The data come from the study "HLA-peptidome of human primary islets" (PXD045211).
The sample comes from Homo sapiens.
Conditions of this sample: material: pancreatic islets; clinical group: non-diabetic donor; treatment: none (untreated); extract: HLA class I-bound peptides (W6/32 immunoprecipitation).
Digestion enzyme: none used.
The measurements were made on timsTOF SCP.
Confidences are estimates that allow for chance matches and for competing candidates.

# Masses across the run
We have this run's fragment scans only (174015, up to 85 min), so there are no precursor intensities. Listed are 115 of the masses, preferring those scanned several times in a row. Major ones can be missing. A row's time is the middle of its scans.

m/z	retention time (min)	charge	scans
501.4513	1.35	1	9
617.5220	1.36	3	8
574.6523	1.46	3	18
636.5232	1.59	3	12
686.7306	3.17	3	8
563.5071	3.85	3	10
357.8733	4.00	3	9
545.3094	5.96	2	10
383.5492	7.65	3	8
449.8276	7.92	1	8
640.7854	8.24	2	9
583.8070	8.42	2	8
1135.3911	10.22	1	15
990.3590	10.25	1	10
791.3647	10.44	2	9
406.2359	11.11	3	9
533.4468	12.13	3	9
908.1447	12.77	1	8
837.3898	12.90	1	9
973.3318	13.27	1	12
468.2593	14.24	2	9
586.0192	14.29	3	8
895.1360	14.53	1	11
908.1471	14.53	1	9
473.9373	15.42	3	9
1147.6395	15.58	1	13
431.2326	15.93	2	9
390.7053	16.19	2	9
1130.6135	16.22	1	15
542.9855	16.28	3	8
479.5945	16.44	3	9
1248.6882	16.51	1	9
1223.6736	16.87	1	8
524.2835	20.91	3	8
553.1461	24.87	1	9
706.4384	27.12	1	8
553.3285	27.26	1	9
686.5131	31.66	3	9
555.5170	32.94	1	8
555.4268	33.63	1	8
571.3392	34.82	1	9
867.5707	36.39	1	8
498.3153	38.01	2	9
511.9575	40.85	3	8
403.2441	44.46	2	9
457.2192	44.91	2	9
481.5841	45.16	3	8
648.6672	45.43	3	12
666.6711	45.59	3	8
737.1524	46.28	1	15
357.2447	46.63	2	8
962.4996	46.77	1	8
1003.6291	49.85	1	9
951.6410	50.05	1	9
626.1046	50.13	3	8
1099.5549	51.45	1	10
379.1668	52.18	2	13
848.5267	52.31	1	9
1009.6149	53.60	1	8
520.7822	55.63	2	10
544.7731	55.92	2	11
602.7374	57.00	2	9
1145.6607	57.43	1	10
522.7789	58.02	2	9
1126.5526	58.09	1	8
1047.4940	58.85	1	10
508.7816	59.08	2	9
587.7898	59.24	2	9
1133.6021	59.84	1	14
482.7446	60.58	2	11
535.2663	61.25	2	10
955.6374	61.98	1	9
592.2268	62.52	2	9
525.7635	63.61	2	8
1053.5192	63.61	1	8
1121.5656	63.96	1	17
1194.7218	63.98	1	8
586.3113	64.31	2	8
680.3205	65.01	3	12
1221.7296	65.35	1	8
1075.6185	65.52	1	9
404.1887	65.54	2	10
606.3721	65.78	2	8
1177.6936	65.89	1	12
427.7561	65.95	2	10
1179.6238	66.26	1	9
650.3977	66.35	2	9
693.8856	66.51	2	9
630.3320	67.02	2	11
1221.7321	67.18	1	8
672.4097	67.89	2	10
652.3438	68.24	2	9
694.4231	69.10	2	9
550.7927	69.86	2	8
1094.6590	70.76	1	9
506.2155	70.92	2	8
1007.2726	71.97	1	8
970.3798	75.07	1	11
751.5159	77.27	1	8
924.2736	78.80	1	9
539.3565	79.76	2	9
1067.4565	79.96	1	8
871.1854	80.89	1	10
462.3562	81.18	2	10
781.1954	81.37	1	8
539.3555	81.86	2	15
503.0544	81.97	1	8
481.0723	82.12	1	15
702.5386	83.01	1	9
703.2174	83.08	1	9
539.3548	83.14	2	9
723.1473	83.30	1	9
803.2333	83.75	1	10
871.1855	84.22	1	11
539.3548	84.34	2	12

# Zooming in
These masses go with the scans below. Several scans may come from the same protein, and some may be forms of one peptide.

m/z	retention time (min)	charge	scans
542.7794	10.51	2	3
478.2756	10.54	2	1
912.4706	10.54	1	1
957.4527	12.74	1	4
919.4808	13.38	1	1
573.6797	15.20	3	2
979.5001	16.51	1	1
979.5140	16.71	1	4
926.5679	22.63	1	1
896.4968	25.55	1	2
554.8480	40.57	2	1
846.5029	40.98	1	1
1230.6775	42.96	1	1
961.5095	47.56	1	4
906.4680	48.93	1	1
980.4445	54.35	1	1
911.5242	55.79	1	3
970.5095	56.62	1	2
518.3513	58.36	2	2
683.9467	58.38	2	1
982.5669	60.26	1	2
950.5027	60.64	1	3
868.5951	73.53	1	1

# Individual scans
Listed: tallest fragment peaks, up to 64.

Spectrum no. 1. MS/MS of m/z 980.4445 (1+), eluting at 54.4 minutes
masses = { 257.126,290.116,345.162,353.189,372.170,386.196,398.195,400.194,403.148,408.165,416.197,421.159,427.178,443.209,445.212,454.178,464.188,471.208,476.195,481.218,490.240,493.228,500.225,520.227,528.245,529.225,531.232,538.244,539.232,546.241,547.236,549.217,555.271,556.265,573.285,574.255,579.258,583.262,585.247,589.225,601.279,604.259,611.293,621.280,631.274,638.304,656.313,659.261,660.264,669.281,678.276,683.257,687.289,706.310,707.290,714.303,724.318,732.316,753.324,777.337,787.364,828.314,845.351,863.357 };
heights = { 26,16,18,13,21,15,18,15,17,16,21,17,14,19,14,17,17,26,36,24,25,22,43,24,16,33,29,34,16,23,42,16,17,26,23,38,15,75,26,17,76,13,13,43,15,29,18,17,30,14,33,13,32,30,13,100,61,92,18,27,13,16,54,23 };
Candidate: GQAWGTMMV 0.99
Protein: Interferon-induced helicase C domain-containing protein 1 (IFIH1, Q9BYX4)
Assigned peaks: 714.303 b7-H2O+, 732.316 b7+, 601.279 b6+, 583.262 b6-H2O+, 724.318 y6+, 845.351 b8-H2O+, 500.225 b5+, 476.195 int(WGTM), 538.244 y5+, 706.310 y6-H2O+, 777.337 y7-H2O+, 257.126 b3+, 520.227 y5-H2O+, 481.218 y4+, 573.285 a6+, 863.357 b8+, 416.197 int(AWGT), 443.209 b4+, 345.162 int(WGT), 421.159 int(GTMM), 290.116 int(GTM)

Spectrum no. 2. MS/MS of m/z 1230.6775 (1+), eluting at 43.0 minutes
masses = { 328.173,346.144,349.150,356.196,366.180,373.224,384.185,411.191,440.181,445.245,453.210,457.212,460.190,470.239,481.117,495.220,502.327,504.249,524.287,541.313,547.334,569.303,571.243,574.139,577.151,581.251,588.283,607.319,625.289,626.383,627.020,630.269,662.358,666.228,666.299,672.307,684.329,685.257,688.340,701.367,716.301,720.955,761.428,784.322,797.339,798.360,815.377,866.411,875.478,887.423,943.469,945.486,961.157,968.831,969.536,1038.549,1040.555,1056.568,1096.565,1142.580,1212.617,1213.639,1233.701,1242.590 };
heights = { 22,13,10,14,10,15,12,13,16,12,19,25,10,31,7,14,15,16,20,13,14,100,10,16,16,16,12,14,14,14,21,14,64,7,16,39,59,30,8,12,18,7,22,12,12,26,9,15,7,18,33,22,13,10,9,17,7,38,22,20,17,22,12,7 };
Candidate: NLQNVDMKIGV 0.90
Protein: CD44 antigen (CD44, P16070)
Assigned peaks: 569.303 b5+, 662.358 y6+, 684.329 b6+, 1056.568 b9+, 943.469 b8+, 470.239 b4+, 798.360 b7-NH3+, 457.212 int(QNVD), 1096.565 b10-NH3+, 1213.639 p-NH3+, 761.428 y7+, 1212.617 p-H2O+, 1038.549 b9-H2O+, 373.224 int(MKI), 547.334 y5+, 356.196 b3+, 541.313 a5+, 346.144 int(VDM), 460.190 int(NVDM), 815.377 b7+, 875.478 y8+

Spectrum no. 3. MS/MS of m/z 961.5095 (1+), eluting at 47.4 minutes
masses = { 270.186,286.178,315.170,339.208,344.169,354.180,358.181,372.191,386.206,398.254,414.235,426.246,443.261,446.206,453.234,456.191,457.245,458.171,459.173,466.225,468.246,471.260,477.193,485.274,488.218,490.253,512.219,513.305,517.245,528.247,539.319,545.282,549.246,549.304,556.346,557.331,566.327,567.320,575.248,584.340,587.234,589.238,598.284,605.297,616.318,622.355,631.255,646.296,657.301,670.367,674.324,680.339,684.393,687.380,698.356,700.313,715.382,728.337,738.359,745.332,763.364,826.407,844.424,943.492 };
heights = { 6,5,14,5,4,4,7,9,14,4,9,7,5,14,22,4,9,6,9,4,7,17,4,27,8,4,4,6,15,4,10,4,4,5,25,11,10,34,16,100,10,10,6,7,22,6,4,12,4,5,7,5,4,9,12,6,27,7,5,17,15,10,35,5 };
Candidate: VVASNIMEV 0.99
Protein: 6-phosphofructo-2-kinase/fructose-2,6-bisphosphatase 3 (PFKFB3, Q16875)
Assigned peaks: 584.340 b6+, 844.424 b8+, 567.320 b6-NH3+, 715.382 b7+, 556.346 a6+, 471.260 b5+, 763.364 y7+, 315.170 int(SNI), 386.206 int(ASNI), 446.206 int(SNIM), 698.356 b7-NH3+, 826.407 b8-H2O+, 566.327 b6-H2O+, 687.380 a7+, 372.191 int(VASN), 488.218 int(NIME), 605.297 y5+, 674.324 y6-H2O+, 443.261 a5+, 943.492 p-H2O+

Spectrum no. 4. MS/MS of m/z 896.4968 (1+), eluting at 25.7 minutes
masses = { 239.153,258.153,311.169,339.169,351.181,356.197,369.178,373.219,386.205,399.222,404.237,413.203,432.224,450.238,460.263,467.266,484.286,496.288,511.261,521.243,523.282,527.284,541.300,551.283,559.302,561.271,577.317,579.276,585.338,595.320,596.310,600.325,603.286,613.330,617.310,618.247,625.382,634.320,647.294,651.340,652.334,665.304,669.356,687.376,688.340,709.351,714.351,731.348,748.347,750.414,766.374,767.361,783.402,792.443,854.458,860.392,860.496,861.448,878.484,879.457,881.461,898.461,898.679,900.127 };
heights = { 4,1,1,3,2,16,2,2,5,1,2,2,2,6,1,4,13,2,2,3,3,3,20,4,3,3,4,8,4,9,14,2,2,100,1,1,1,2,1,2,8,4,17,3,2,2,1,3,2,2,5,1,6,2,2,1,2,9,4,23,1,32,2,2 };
Candidate: NIQGISKH 0.85
Protein: DNA polymerase nu (POLN, Q7Z5Q5)
Assigned peaks: 613.330 b6+, 879.457 p-NH3+, 541.300 y5+, 669.356 y6+, 356.197 b3+, 596.310 b6-NH3+, 484.286 y4+, 595.320 b6-H2O+, 652.334 y6-NH3+, 386.205 int(QGIS), 585.338 a6+, 467.266 y4-NH3+, 878.484 p-H2O+, 523.282 y5-H2O+, 651.340 y6-H2O+, 413.203 b4+

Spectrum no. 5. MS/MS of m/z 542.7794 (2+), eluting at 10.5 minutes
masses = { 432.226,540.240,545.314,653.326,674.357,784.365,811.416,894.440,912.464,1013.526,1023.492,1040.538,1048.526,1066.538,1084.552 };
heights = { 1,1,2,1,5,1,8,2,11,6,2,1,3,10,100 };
Candidate: ATTHEIMGPK 0.99
Protein: Phosphatidylinositol-binding clathrin assembly protein (PICALM, Q13492)
Assigned peaks: 1084.552 p+, 912.464 y8+, 811.416 y7+, 1013.526 y9+, 674.357 y6+, 545.314 y5+, 894.440 y8-H2O+, 540.240 b5+, 432.226 y4+, 653.326 b6+, 784.365 b7+

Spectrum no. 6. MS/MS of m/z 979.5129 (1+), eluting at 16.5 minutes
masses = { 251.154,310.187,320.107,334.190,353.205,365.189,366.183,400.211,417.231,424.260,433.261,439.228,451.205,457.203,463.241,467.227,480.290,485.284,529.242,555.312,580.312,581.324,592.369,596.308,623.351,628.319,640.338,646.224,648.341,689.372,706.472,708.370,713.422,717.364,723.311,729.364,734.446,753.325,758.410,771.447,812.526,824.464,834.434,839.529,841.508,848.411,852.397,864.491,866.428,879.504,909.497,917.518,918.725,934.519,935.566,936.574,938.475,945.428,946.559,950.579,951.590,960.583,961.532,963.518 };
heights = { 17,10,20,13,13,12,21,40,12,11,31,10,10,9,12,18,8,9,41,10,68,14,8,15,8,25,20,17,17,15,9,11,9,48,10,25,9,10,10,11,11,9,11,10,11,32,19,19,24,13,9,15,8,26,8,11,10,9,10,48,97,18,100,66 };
Candidate: IHTVEHMI 0.99
Protein: RNA-binding protein 47 (RBM47, A0AV96)
Assigned peaks: 580.312 b5+, 717.364 b6+, 529.242 y4+, 400.211 y3+, 848.411 b7+, 433.261 b4-H2O+, 729.364 y6+, 628.319 y5+, 866.428 y7+, 366.183 int(VEH), 467.227 int(HTVE), 251.154 b2+, 689.372 a6+, 581.324 b5+ 13C

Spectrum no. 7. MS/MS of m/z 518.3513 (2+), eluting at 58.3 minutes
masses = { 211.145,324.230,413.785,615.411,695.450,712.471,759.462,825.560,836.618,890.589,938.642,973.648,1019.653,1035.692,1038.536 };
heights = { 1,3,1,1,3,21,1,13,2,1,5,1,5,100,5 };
Candidate: PLLPKVLQK 0.90 or PIIPKLLEL 0.10
Protein: E3 SUMO-protein ligase ZBED1 (ZBED1, O96006)
Assigned peaks (best match): 1035.692 p+, 712.471 y6+, 825.560 y7+, 938.642 y8+, 695.450 y6-NH3+, 324.230 b3+, 211.145 b2+

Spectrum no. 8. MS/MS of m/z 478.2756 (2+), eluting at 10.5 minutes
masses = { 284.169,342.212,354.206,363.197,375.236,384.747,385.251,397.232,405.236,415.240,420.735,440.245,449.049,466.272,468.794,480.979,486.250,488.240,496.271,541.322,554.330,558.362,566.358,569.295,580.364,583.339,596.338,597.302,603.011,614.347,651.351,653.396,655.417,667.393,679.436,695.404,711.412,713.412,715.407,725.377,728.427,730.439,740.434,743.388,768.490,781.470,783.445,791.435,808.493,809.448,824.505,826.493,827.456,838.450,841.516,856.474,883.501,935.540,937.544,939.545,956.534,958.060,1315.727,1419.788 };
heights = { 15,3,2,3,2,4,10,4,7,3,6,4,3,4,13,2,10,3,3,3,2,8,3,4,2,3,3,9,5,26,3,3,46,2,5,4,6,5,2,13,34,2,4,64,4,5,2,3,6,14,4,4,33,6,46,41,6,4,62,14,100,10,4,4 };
Candidate: VLEKAMHK 0.99
Protein: Ras and Rab interactor 2 (RIN2, Q8WYP3)
Assigned peaks: 743.388 y6+, 856.474 y7+, 614.347 y5+, 284.169 y2+, 809.448 b7+, 725.377 y6-H2O+, 486.250 y4+, 597.302 y5-NH3+, 405.236 b7++, 838.450 y7-H2O+, 541.322 b5+, 791.435 b7-H2O+, 363.197 y6-H2O++, 342.212 b3+

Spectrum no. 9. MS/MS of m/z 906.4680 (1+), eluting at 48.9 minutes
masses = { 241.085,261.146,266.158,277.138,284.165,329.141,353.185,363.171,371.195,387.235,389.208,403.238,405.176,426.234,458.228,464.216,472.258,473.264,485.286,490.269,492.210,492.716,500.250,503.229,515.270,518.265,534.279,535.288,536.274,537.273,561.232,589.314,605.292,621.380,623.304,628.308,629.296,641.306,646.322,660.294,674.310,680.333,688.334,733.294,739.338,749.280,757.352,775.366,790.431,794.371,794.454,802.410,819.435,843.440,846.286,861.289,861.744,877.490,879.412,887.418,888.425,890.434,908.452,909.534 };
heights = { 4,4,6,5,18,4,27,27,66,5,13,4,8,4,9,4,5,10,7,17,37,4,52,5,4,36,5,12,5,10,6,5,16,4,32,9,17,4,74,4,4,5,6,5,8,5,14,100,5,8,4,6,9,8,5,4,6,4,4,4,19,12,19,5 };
Candidate: SPVSFQEL 0.99
Protein: Zinc finger protein 40 (HIVEP1, P15822)
Assigned peaks: 775.366 b7+, 646.322 b6+, 371.195 b4+, 500.250 b5-H2O+, 492.210 int(SFQE), 518.265 b5+, 623.304 y5+, 353.185 b4-H2O+, 363.171 int(SFQ), 284.165 b3+, 629.296 b6-NH3+, 490.269 a5+, 605.292 y5-H2O+, 757.352 b7-H2O+, 389.208 y3+, 628.308 b6-H2O+, 819.435 y7+, 405.176 int(FQE), 802.410 y7-NH3+, 688.334 int(PVSFQE), 536.274 y4+, 261.146 y2+

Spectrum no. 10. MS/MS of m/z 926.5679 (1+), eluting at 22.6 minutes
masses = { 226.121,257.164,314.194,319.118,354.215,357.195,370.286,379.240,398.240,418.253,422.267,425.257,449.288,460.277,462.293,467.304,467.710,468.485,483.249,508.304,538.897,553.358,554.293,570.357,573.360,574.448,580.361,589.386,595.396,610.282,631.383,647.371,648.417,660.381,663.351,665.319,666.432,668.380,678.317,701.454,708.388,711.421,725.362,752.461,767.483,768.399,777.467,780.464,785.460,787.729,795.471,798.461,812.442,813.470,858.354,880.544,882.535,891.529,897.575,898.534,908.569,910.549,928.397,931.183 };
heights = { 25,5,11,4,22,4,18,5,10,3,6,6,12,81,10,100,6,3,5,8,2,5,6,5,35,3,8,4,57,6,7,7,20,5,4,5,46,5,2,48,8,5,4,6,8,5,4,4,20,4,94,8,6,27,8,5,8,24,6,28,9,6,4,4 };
Candidate: PQKIKAEL 0.99
Protein: Ras and Rab interactor 2 (RIN2, Q8WYP3)
Assigned peaks: 467.304 b4+, 795.471 b7+, 460.277 y4+, 595.396 b5+, 701.454 y6+, 666.432 b6+, 573.360 y5+, 226.121 b2+, 354.215 b3+, 648.417 b6-H2O+, 370.286 int(KIK), 449.288 b4-H2O+, 908.569 p-H2O+, 767.483 a7+, 257.164 int(QK), 777.467 b7-H2O+

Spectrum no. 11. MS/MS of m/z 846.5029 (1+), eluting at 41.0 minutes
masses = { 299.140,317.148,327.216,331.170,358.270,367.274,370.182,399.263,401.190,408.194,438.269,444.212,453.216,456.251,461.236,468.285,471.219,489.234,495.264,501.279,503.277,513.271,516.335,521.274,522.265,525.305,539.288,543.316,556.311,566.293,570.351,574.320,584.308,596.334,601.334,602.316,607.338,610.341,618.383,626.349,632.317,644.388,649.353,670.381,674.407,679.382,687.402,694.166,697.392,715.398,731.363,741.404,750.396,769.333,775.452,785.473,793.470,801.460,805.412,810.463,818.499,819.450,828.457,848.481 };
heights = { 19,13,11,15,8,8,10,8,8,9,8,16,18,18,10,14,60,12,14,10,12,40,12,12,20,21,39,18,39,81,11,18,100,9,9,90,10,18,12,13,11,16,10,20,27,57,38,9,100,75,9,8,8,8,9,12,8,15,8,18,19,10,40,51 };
Candidate: ATGTGTLLL 0.70 or ATGTGTLLI 0.20 or TAGGTTLIL 0.10
Protein: Cadherin-1 (CDH1, P12830) (or a close relative)
Assigned peaks (best match): 697.392 b8-H2O+, 584.308 b7-H2O+, 602.316 b7+, 715.398 b8+, 471.219 b6-H2O+, 687.402 a8+, 674.407 y7+, 574.320 a7+, 331.170 b4+, 317.148 int(TGTG), 489.234 b6+, 516.335 y5+, 461.236 a6+, 370.182 b5-H2O+, 775.452 y8+, 358.270 y3+

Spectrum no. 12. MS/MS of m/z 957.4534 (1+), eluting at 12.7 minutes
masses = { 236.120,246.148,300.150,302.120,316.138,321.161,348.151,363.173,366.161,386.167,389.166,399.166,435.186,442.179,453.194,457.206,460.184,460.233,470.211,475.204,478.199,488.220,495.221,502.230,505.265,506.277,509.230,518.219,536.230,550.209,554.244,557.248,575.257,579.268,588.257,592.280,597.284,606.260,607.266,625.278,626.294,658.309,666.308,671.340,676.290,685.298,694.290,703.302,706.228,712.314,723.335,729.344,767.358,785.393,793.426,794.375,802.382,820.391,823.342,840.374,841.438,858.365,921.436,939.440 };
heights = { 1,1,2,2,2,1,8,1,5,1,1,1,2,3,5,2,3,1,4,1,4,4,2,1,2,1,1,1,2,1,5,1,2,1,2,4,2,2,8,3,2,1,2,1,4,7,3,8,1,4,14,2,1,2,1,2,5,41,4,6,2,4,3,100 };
Candidate: HPMSTASQV 0.99
Protein: Phosphatidylinositol-binding clathrin assembly protein (PICALM, Q13492)
Assigned peaks: 939.440 p-H2O+, 820.391 y8+, 723.335 y7+, 607.266 b6-H2O+, 840.374 b8+, 453.194 b4+, 554.244 b5+, 366.161 b3+, 802.382 y8-H2O+, 488.220 int(PMSTA), 823.342 b8-NH3+, 712.314 b7+, 625.278 b6+, 694.290 b7-H2O+, 575.257 int(PMSTAS), 435.186 b4-H2O+, 505.265 y5+, 536.230 b5-H2O+, 316.138 int(PMS), 597.284 a6+, 246.148 y2+, 506.277 y5+ 13C

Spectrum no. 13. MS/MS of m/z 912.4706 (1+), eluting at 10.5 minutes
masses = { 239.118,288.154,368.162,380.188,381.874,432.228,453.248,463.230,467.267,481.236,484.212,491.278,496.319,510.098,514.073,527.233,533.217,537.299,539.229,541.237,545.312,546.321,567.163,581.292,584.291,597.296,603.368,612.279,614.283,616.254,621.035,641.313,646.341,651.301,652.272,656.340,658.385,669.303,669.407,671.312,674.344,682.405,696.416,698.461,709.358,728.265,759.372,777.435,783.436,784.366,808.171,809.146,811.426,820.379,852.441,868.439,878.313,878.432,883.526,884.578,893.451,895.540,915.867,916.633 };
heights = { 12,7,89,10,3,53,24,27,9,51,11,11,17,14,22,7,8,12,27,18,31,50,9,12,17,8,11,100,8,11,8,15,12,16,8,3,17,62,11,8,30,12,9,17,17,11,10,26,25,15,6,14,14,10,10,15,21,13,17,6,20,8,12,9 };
Relative to scan 5, the neutral mass is about 172.08 Da lighter. Recurring here: that scan's y4+, y5+, y6+ and y7+. Moved by the same mass: scan 5's b5+ to 368.162 (b3+ here), b6+ to 481.236 (b4+ here), b7+ to 612.279 (b5+ here).
Candidate: THEIMGPK 0.99
Protein: Phosphatidylinositol-binding clathrin assembly protein (PICALM, Q13492)
Assigned peaks: 612.279 b5+, 368.162 b3+, 669.303 b6+, 432.228 y4+, 481.236 b4+, 545.312 y5+, 674.344 y6+, 463.230 b4-H2O+, 453.248 a4+, 584.291 a5+, 651.301 b6-H2O+, 641.313 a6+, 811.426 y7+, 239.118 b2+, 380.188 int(HEI), 656.340 y6-H2O+

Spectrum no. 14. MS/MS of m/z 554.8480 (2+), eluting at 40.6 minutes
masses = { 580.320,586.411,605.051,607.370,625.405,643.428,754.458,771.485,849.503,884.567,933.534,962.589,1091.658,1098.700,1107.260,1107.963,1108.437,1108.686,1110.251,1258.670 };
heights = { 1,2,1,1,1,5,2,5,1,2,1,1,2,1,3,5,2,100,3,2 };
Candidate: [Gln->pyro-Glu]-QLIQGGRLIK 0.90
Protein: Mitochondrial pyruvate carrier 1 (MPC1, Q9Y5U8)
Assigned peaks: 1108.686 p+, 643.428 y6+, 771.485 y7+, 884.567 y8+, 586.411 y5+, 754.458 y7-NH3+, 849.503 b8+, 580.320 b6+, 962.589 b9+

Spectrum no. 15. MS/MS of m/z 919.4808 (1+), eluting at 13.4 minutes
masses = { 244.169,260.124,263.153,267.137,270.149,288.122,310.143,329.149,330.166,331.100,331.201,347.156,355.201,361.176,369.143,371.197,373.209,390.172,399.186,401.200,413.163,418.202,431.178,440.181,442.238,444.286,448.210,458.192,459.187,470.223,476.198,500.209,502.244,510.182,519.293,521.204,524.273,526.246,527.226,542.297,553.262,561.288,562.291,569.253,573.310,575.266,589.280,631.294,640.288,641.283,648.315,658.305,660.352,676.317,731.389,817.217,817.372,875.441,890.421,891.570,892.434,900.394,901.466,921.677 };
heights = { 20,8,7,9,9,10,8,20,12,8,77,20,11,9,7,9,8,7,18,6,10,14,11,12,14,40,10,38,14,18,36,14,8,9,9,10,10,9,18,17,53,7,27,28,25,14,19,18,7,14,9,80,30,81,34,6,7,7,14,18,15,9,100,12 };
Candidate: STASELSPK 0.99
Protein: MAP7 domain-containing protein 1 (MAP7D1, Q3KQU3)
Assigned peaks: 901.466 p-H2O+, 676.317 b7+, 658.305 b7-H2O+, 331.201 y3+, 444.286 y4+, 458.192 b5-H2O+, 476.198 b5+, 731.389 y7+, 660.352 y6+, 573.310 y5+, 244.169 y2+, 347.156 b4+, 329.149 b4-H2O+, 589.280 b6+, 459.187 b5-H2O+ 13C, 330.166 int(SEL), 288.122 int(ASE), 448.210 a5+, 648.315 a7+, 260.124 b3+, 561.288 a6+, 401.200 int(ASEL)

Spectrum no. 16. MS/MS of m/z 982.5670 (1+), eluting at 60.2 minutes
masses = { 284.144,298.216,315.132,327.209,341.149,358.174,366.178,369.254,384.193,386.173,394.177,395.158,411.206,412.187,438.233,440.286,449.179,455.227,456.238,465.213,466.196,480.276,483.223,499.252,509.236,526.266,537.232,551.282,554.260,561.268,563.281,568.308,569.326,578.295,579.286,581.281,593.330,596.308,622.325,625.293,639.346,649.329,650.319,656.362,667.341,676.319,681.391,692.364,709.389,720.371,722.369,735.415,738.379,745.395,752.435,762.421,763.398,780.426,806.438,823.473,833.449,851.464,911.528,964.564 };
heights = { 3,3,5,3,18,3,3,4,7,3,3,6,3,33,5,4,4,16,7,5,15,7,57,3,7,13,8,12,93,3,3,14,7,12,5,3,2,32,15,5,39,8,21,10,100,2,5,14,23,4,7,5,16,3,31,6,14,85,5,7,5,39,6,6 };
Candidate: APNEAALLAL 0.99
Protein: RNA-binding protein 47 (RBM47, A0AV96)
Assigned peaks: 667.341 b7+, 554.260 b6+, 780.426 b8+, 483.223 b5+, 851.464 b9+, 639.346 a7+, 412.187 b4+, 596.308 int(PNEAAL), 752.435 a8+, 650.319 b7-NH3+, 341.149 int(PNE), 455.227 a5+, 466.196 b5-NH3+, 763.398 b8-NH3+, 526.266 a6+, 537.232 b6-NH3+, 649.329 b7-H2O+, 456.238 a5+ 13C, 384.193 a4+, 823.473 a9+, 762.421 b8-H2O+, 911.528 y9+, 964.564 p-H2O+, 833.449 b9-H2O+, 465.213 b5-H2O+, 315.132 int(NEA), 369.254 int(AALL), 386.173 int(NEAA), 298.216 y3-H2O+

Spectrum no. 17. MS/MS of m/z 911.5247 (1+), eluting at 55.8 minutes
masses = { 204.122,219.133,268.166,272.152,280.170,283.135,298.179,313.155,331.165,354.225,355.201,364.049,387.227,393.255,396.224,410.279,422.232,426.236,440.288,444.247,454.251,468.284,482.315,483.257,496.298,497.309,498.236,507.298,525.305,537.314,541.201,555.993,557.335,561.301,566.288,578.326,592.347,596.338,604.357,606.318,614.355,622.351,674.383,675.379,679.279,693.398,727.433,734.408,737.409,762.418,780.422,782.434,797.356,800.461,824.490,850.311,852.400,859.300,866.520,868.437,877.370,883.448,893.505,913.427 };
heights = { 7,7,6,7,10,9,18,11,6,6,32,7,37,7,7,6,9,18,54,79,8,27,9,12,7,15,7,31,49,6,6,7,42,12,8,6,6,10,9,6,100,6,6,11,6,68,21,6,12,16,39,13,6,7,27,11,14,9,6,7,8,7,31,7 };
Candidate: SPLGLGPASL 0.99
Protein: AP-4 complex subunit mu-1 (AP4M1, O00189)
Assigned peaks: 614.355 y7+, 444.247 y5+, 693.398 b8+, 440.288 a5+, 525.305 b6+, 557.335 y6+, 780.422 b9+, 387.227 y4+, 355.201 b4+, 893.505 p-H2O+, 507.298 b6-H2O+, 824.490 y9+, 468.284 b5+, 727.433 y8+, 298.179 b3+, 426.236 y5-H2O+, 762.418 b9-H2O+, 497.309 a6+, 313.155 int(GPAS), 675.379 b8-H2O+, 596.338 y7-H2O+, 604.357 b7-H2O+, 219.133 y2+, 268.166 int(PLG), 622.351 b7+

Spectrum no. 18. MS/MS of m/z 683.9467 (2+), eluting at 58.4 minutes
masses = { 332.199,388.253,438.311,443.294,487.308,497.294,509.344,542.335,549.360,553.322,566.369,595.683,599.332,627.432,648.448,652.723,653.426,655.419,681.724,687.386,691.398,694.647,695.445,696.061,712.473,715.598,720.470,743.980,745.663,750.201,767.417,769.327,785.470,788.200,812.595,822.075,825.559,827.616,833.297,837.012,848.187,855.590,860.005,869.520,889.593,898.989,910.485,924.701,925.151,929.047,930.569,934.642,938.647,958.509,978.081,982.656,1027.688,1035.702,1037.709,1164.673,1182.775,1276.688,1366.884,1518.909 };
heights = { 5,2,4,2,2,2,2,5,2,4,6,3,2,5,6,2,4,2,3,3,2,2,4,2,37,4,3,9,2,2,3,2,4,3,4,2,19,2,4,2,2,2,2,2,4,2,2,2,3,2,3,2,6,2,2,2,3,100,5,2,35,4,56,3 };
Compared with scan 7, this peptide measures about 331.19 Da heavier. The peaks in common include that scan's y6+, y7+ and y8+. Moved by the same mass: that scan's b2+ to 542.335 (b5+ here), b3+ to 655.419 (b6+ here).
Candidate: ALFPLLPKVLQK 0.99
Protein: E3 SUMO-protein ligase ZBED1 (ZBED1, O96006)
Assigned peaks: 1035.702 y9+, 1366.884 p+, 712.473 y6+, 1182.775 y10+, 825.559 y7+, 938.647 y8+, 648.448 int(PLLPKV), 566.369 int(PKVLQ), 542.335 b5+, 627.432 a6+, 332.199 b3+, 438.311 int(LPKV), 695.445 y6-NH3+, 655.419 b6+, 388.253 y3+

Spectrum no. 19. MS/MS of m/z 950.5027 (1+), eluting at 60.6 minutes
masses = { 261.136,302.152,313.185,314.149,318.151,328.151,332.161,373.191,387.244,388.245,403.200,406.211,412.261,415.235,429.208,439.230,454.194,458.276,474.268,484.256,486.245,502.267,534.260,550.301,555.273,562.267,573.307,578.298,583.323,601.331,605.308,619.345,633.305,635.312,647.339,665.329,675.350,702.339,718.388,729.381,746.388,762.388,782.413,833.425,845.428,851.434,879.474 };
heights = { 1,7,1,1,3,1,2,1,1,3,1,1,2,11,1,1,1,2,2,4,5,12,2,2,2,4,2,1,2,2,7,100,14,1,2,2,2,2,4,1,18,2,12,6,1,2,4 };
Candidate: APYPGFLSV 0.99
Protein: Serine/threonine-protein kinase N3 (PKN3, Q6P5Z2)
Assigned peaks: 619.345 y6+, 746.388 b7+, 633.305 b6+, 782.413 y7+, 502.267 int(PGFLS), 415.235 int(PGFL), 302.152 int(PGF), 605.308 a6+, 833.425 b8+, 486.245 b5+, 718.388 a7+, 562.267 int(PYPGF), 879.474 y8+, 318.151 int(YPG), 332.161 b3+, 675.350 int(PYPGFL), 601.331 y6-H2O+, 429.208 b4+

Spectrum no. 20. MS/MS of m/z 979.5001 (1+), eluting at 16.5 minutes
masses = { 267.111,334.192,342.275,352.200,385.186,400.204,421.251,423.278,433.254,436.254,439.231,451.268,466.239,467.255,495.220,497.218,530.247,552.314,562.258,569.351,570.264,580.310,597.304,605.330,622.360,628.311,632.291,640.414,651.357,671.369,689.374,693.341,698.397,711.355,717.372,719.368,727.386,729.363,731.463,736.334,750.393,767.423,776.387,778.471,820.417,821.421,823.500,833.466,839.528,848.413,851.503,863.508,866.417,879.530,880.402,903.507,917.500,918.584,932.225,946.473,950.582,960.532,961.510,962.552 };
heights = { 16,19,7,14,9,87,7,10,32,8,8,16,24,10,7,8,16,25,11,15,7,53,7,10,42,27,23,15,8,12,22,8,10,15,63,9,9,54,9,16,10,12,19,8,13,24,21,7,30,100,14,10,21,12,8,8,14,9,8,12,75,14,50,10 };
The same precursor as scan 6 and at about the same time. Shared peaks include that scan's b5+, b6+, b7+, y3+, y5+, y6+ and y7+.
Candidate: IHTVEHMI 0.99
Protein: RNA-binding protein 47 (RBM47, A0AV96)
Assigned peaks: 848.413 b7+, 400.204 y3+, 717.372 b6+, 729.363 y6+, 580.310 b5+, 433.254 b4-H2O+, 628.311 y5+, 552.314 a5+, 689.374 a6+, 866.417 y7+, 267.111 int(EH), 451.268 b4+, 711.355 y6-H2O+, 352.200 b3+, 820.417 a7+, 423.278 a4+, 497.218 int(VEHM)

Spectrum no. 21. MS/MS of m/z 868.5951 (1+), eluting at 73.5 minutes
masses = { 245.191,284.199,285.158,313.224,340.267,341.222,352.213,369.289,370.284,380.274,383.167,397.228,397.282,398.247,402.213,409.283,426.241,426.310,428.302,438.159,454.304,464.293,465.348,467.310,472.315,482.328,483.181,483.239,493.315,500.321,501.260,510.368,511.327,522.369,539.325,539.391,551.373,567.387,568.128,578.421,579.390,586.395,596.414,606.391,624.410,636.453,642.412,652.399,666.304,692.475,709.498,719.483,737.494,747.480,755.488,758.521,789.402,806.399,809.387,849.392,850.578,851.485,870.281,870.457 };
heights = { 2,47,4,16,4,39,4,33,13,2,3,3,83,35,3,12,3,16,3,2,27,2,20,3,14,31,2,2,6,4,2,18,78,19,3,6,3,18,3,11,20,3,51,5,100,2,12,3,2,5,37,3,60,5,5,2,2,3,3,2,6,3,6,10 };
Candidate: ILGILGGIL 0.85 or LIGINLIL 0.10
Protein: Cadherin-1 (CDH1, P12830)
Assigned peaks (best match): 624.410 b7+, 397.282 b4+, 737.494 b8+, 596.414 a7+, 284.199 b3+, 341.222 y4-H2O+, 709.498 a8+, 369.289 a4+, 567.387 b6+, 510.368 b5+, 472.315 y5+, 642.412 y7+, 850.578 p-H2O+, 539.391 a6+, 606.391 b7-H2O+, 719.483 b8-H2O+, 245.191 y2+

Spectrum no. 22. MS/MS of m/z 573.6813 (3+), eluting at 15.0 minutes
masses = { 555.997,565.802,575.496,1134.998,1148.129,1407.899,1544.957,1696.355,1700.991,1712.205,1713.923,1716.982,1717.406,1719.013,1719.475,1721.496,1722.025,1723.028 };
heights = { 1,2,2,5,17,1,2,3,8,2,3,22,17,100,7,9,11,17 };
Candidate: unknown

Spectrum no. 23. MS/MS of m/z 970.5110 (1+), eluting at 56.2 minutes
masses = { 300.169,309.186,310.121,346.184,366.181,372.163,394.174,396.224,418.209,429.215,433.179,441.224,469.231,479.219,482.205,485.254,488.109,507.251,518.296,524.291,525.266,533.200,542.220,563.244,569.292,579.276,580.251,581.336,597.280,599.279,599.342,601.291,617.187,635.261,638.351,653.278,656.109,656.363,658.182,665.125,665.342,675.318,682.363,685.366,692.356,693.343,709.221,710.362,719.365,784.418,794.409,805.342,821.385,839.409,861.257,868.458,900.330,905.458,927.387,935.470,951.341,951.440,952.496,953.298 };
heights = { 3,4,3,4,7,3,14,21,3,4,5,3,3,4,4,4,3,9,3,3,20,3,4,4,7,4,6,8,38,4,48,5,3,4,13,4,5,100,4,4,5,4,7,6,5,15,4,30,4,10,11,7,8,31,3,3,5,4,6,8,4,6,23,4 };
Candidate: WQGPGALEI 0.99
Protein: Lysophosphatidylcholine acyltransferase 1 (LPCAT1, Q8NF37)
Assigned peaks: 656.363 y7+, 599.342 y6+, 597.280 b6+, 839.409 b8+, 710.362 b7+, 952.496 p-H2O+, 693.343 b7-NH3+, 638.351 y7-H2O+, 784.418 y8+, 581.336 y6-H2O+, 821.385 b8-H2O+, 569.292 a6+, 682.363 a7+, 580.251 b6-NH3+, 692.356 b7-H2O+, 579.276 b6-H2O+, 372.163 b3+

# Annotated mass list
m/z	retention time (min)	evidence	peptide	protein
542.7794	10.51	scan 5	ATTHEIMGPK	PICALM
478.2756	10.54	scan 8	VLEKAMHK	RIN2
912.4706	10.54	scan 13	THEIMGPK	PICALM
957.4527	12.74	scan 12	HPMSTASQV	PICALM
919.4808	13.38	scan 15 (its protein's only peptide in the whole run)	STASELSPK	MAP7D1 (rests on one peptide)
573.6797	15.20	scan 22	not assigned	-
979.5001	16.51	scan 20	IHTVEHMI	RBM47
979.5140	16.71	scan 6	IHTVEHMI	RBM47
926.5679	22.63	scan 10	PQKIKAEL	RIN2
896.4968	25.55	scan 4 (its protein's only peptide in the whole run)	NIQGISKH	POLN (rests on one peptide)
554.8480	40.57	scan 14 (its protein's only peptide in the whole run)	[Gln->pyro-Glu]-QLIQGGRLIK	MPC1 (rests on one peptide)
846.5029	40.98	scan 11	ATGTGTLLL (I or L uncertain)	CDH1 (or a close relative)
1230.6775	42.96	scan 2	NLQNVDMKIGV	CD44
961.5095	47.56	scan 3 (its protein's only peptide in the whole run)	VVASNIMEV	PFKFB3 (rests on one peptide)
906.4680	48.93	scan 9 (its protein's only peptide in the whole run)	SPVSFQEL	HIVEP1 (rests on one peptide)
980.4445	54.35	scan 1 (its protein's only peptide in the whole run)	GQAWGTMMV	IFIH1 (rests on one peptide)
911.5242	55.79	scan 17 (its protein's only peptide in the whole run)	SPLGLGPASL	AP4M1 (rests on one peptide)
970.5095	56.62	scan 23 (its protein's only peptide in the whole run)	WQGPGALEI	LPCAT1 (rests on one peptide)
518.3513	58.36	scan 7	PLLPKVLQK	ZBED1
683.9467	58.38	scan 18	ALFPLLPKVLQK	ZBED1
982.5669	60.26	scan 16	APNEAALLAL	RBM47
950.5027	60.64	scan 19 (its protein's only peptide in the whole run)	APYPGFLSV	PKN3 (rests on one peptide)
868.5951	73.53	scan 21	ILGILGGIL	CDH1

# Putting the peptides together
- Scans 5, 12 and 13: 3 peptides of Phosphatidylinositol-binding clathrin assembly protein (PICALM, Q13492). These scans cover residues 29-38 and 406-414 of its 652 residues.
- Scans 6, 16 and 20: 2 peptides of RNA-binding protein 47 (RBM47, A0AV96). These scans cover residues 29-38 and 470-477 of its 593 residues.
- Scans 7 and 18: 2 peptides of E3 SUMO-protein ligase ZBED1 (ZBED1, O96006). These scans cover residues 596-607 of its 694 residues.
- Scans 8 and 10: 2 peptides of Ras and Rab interactor 2 (RIN2, Q8WYP3). These scans cover residues 590-597 and 853-860 of its 895 residues.
- Scans 11 and 21: 2 peptides of Cadherin-1 (CDH1, P12830). These scans cover residues 575-583 and 710-718 of its 882 residues. 1 of the peptides could also come from a close relative.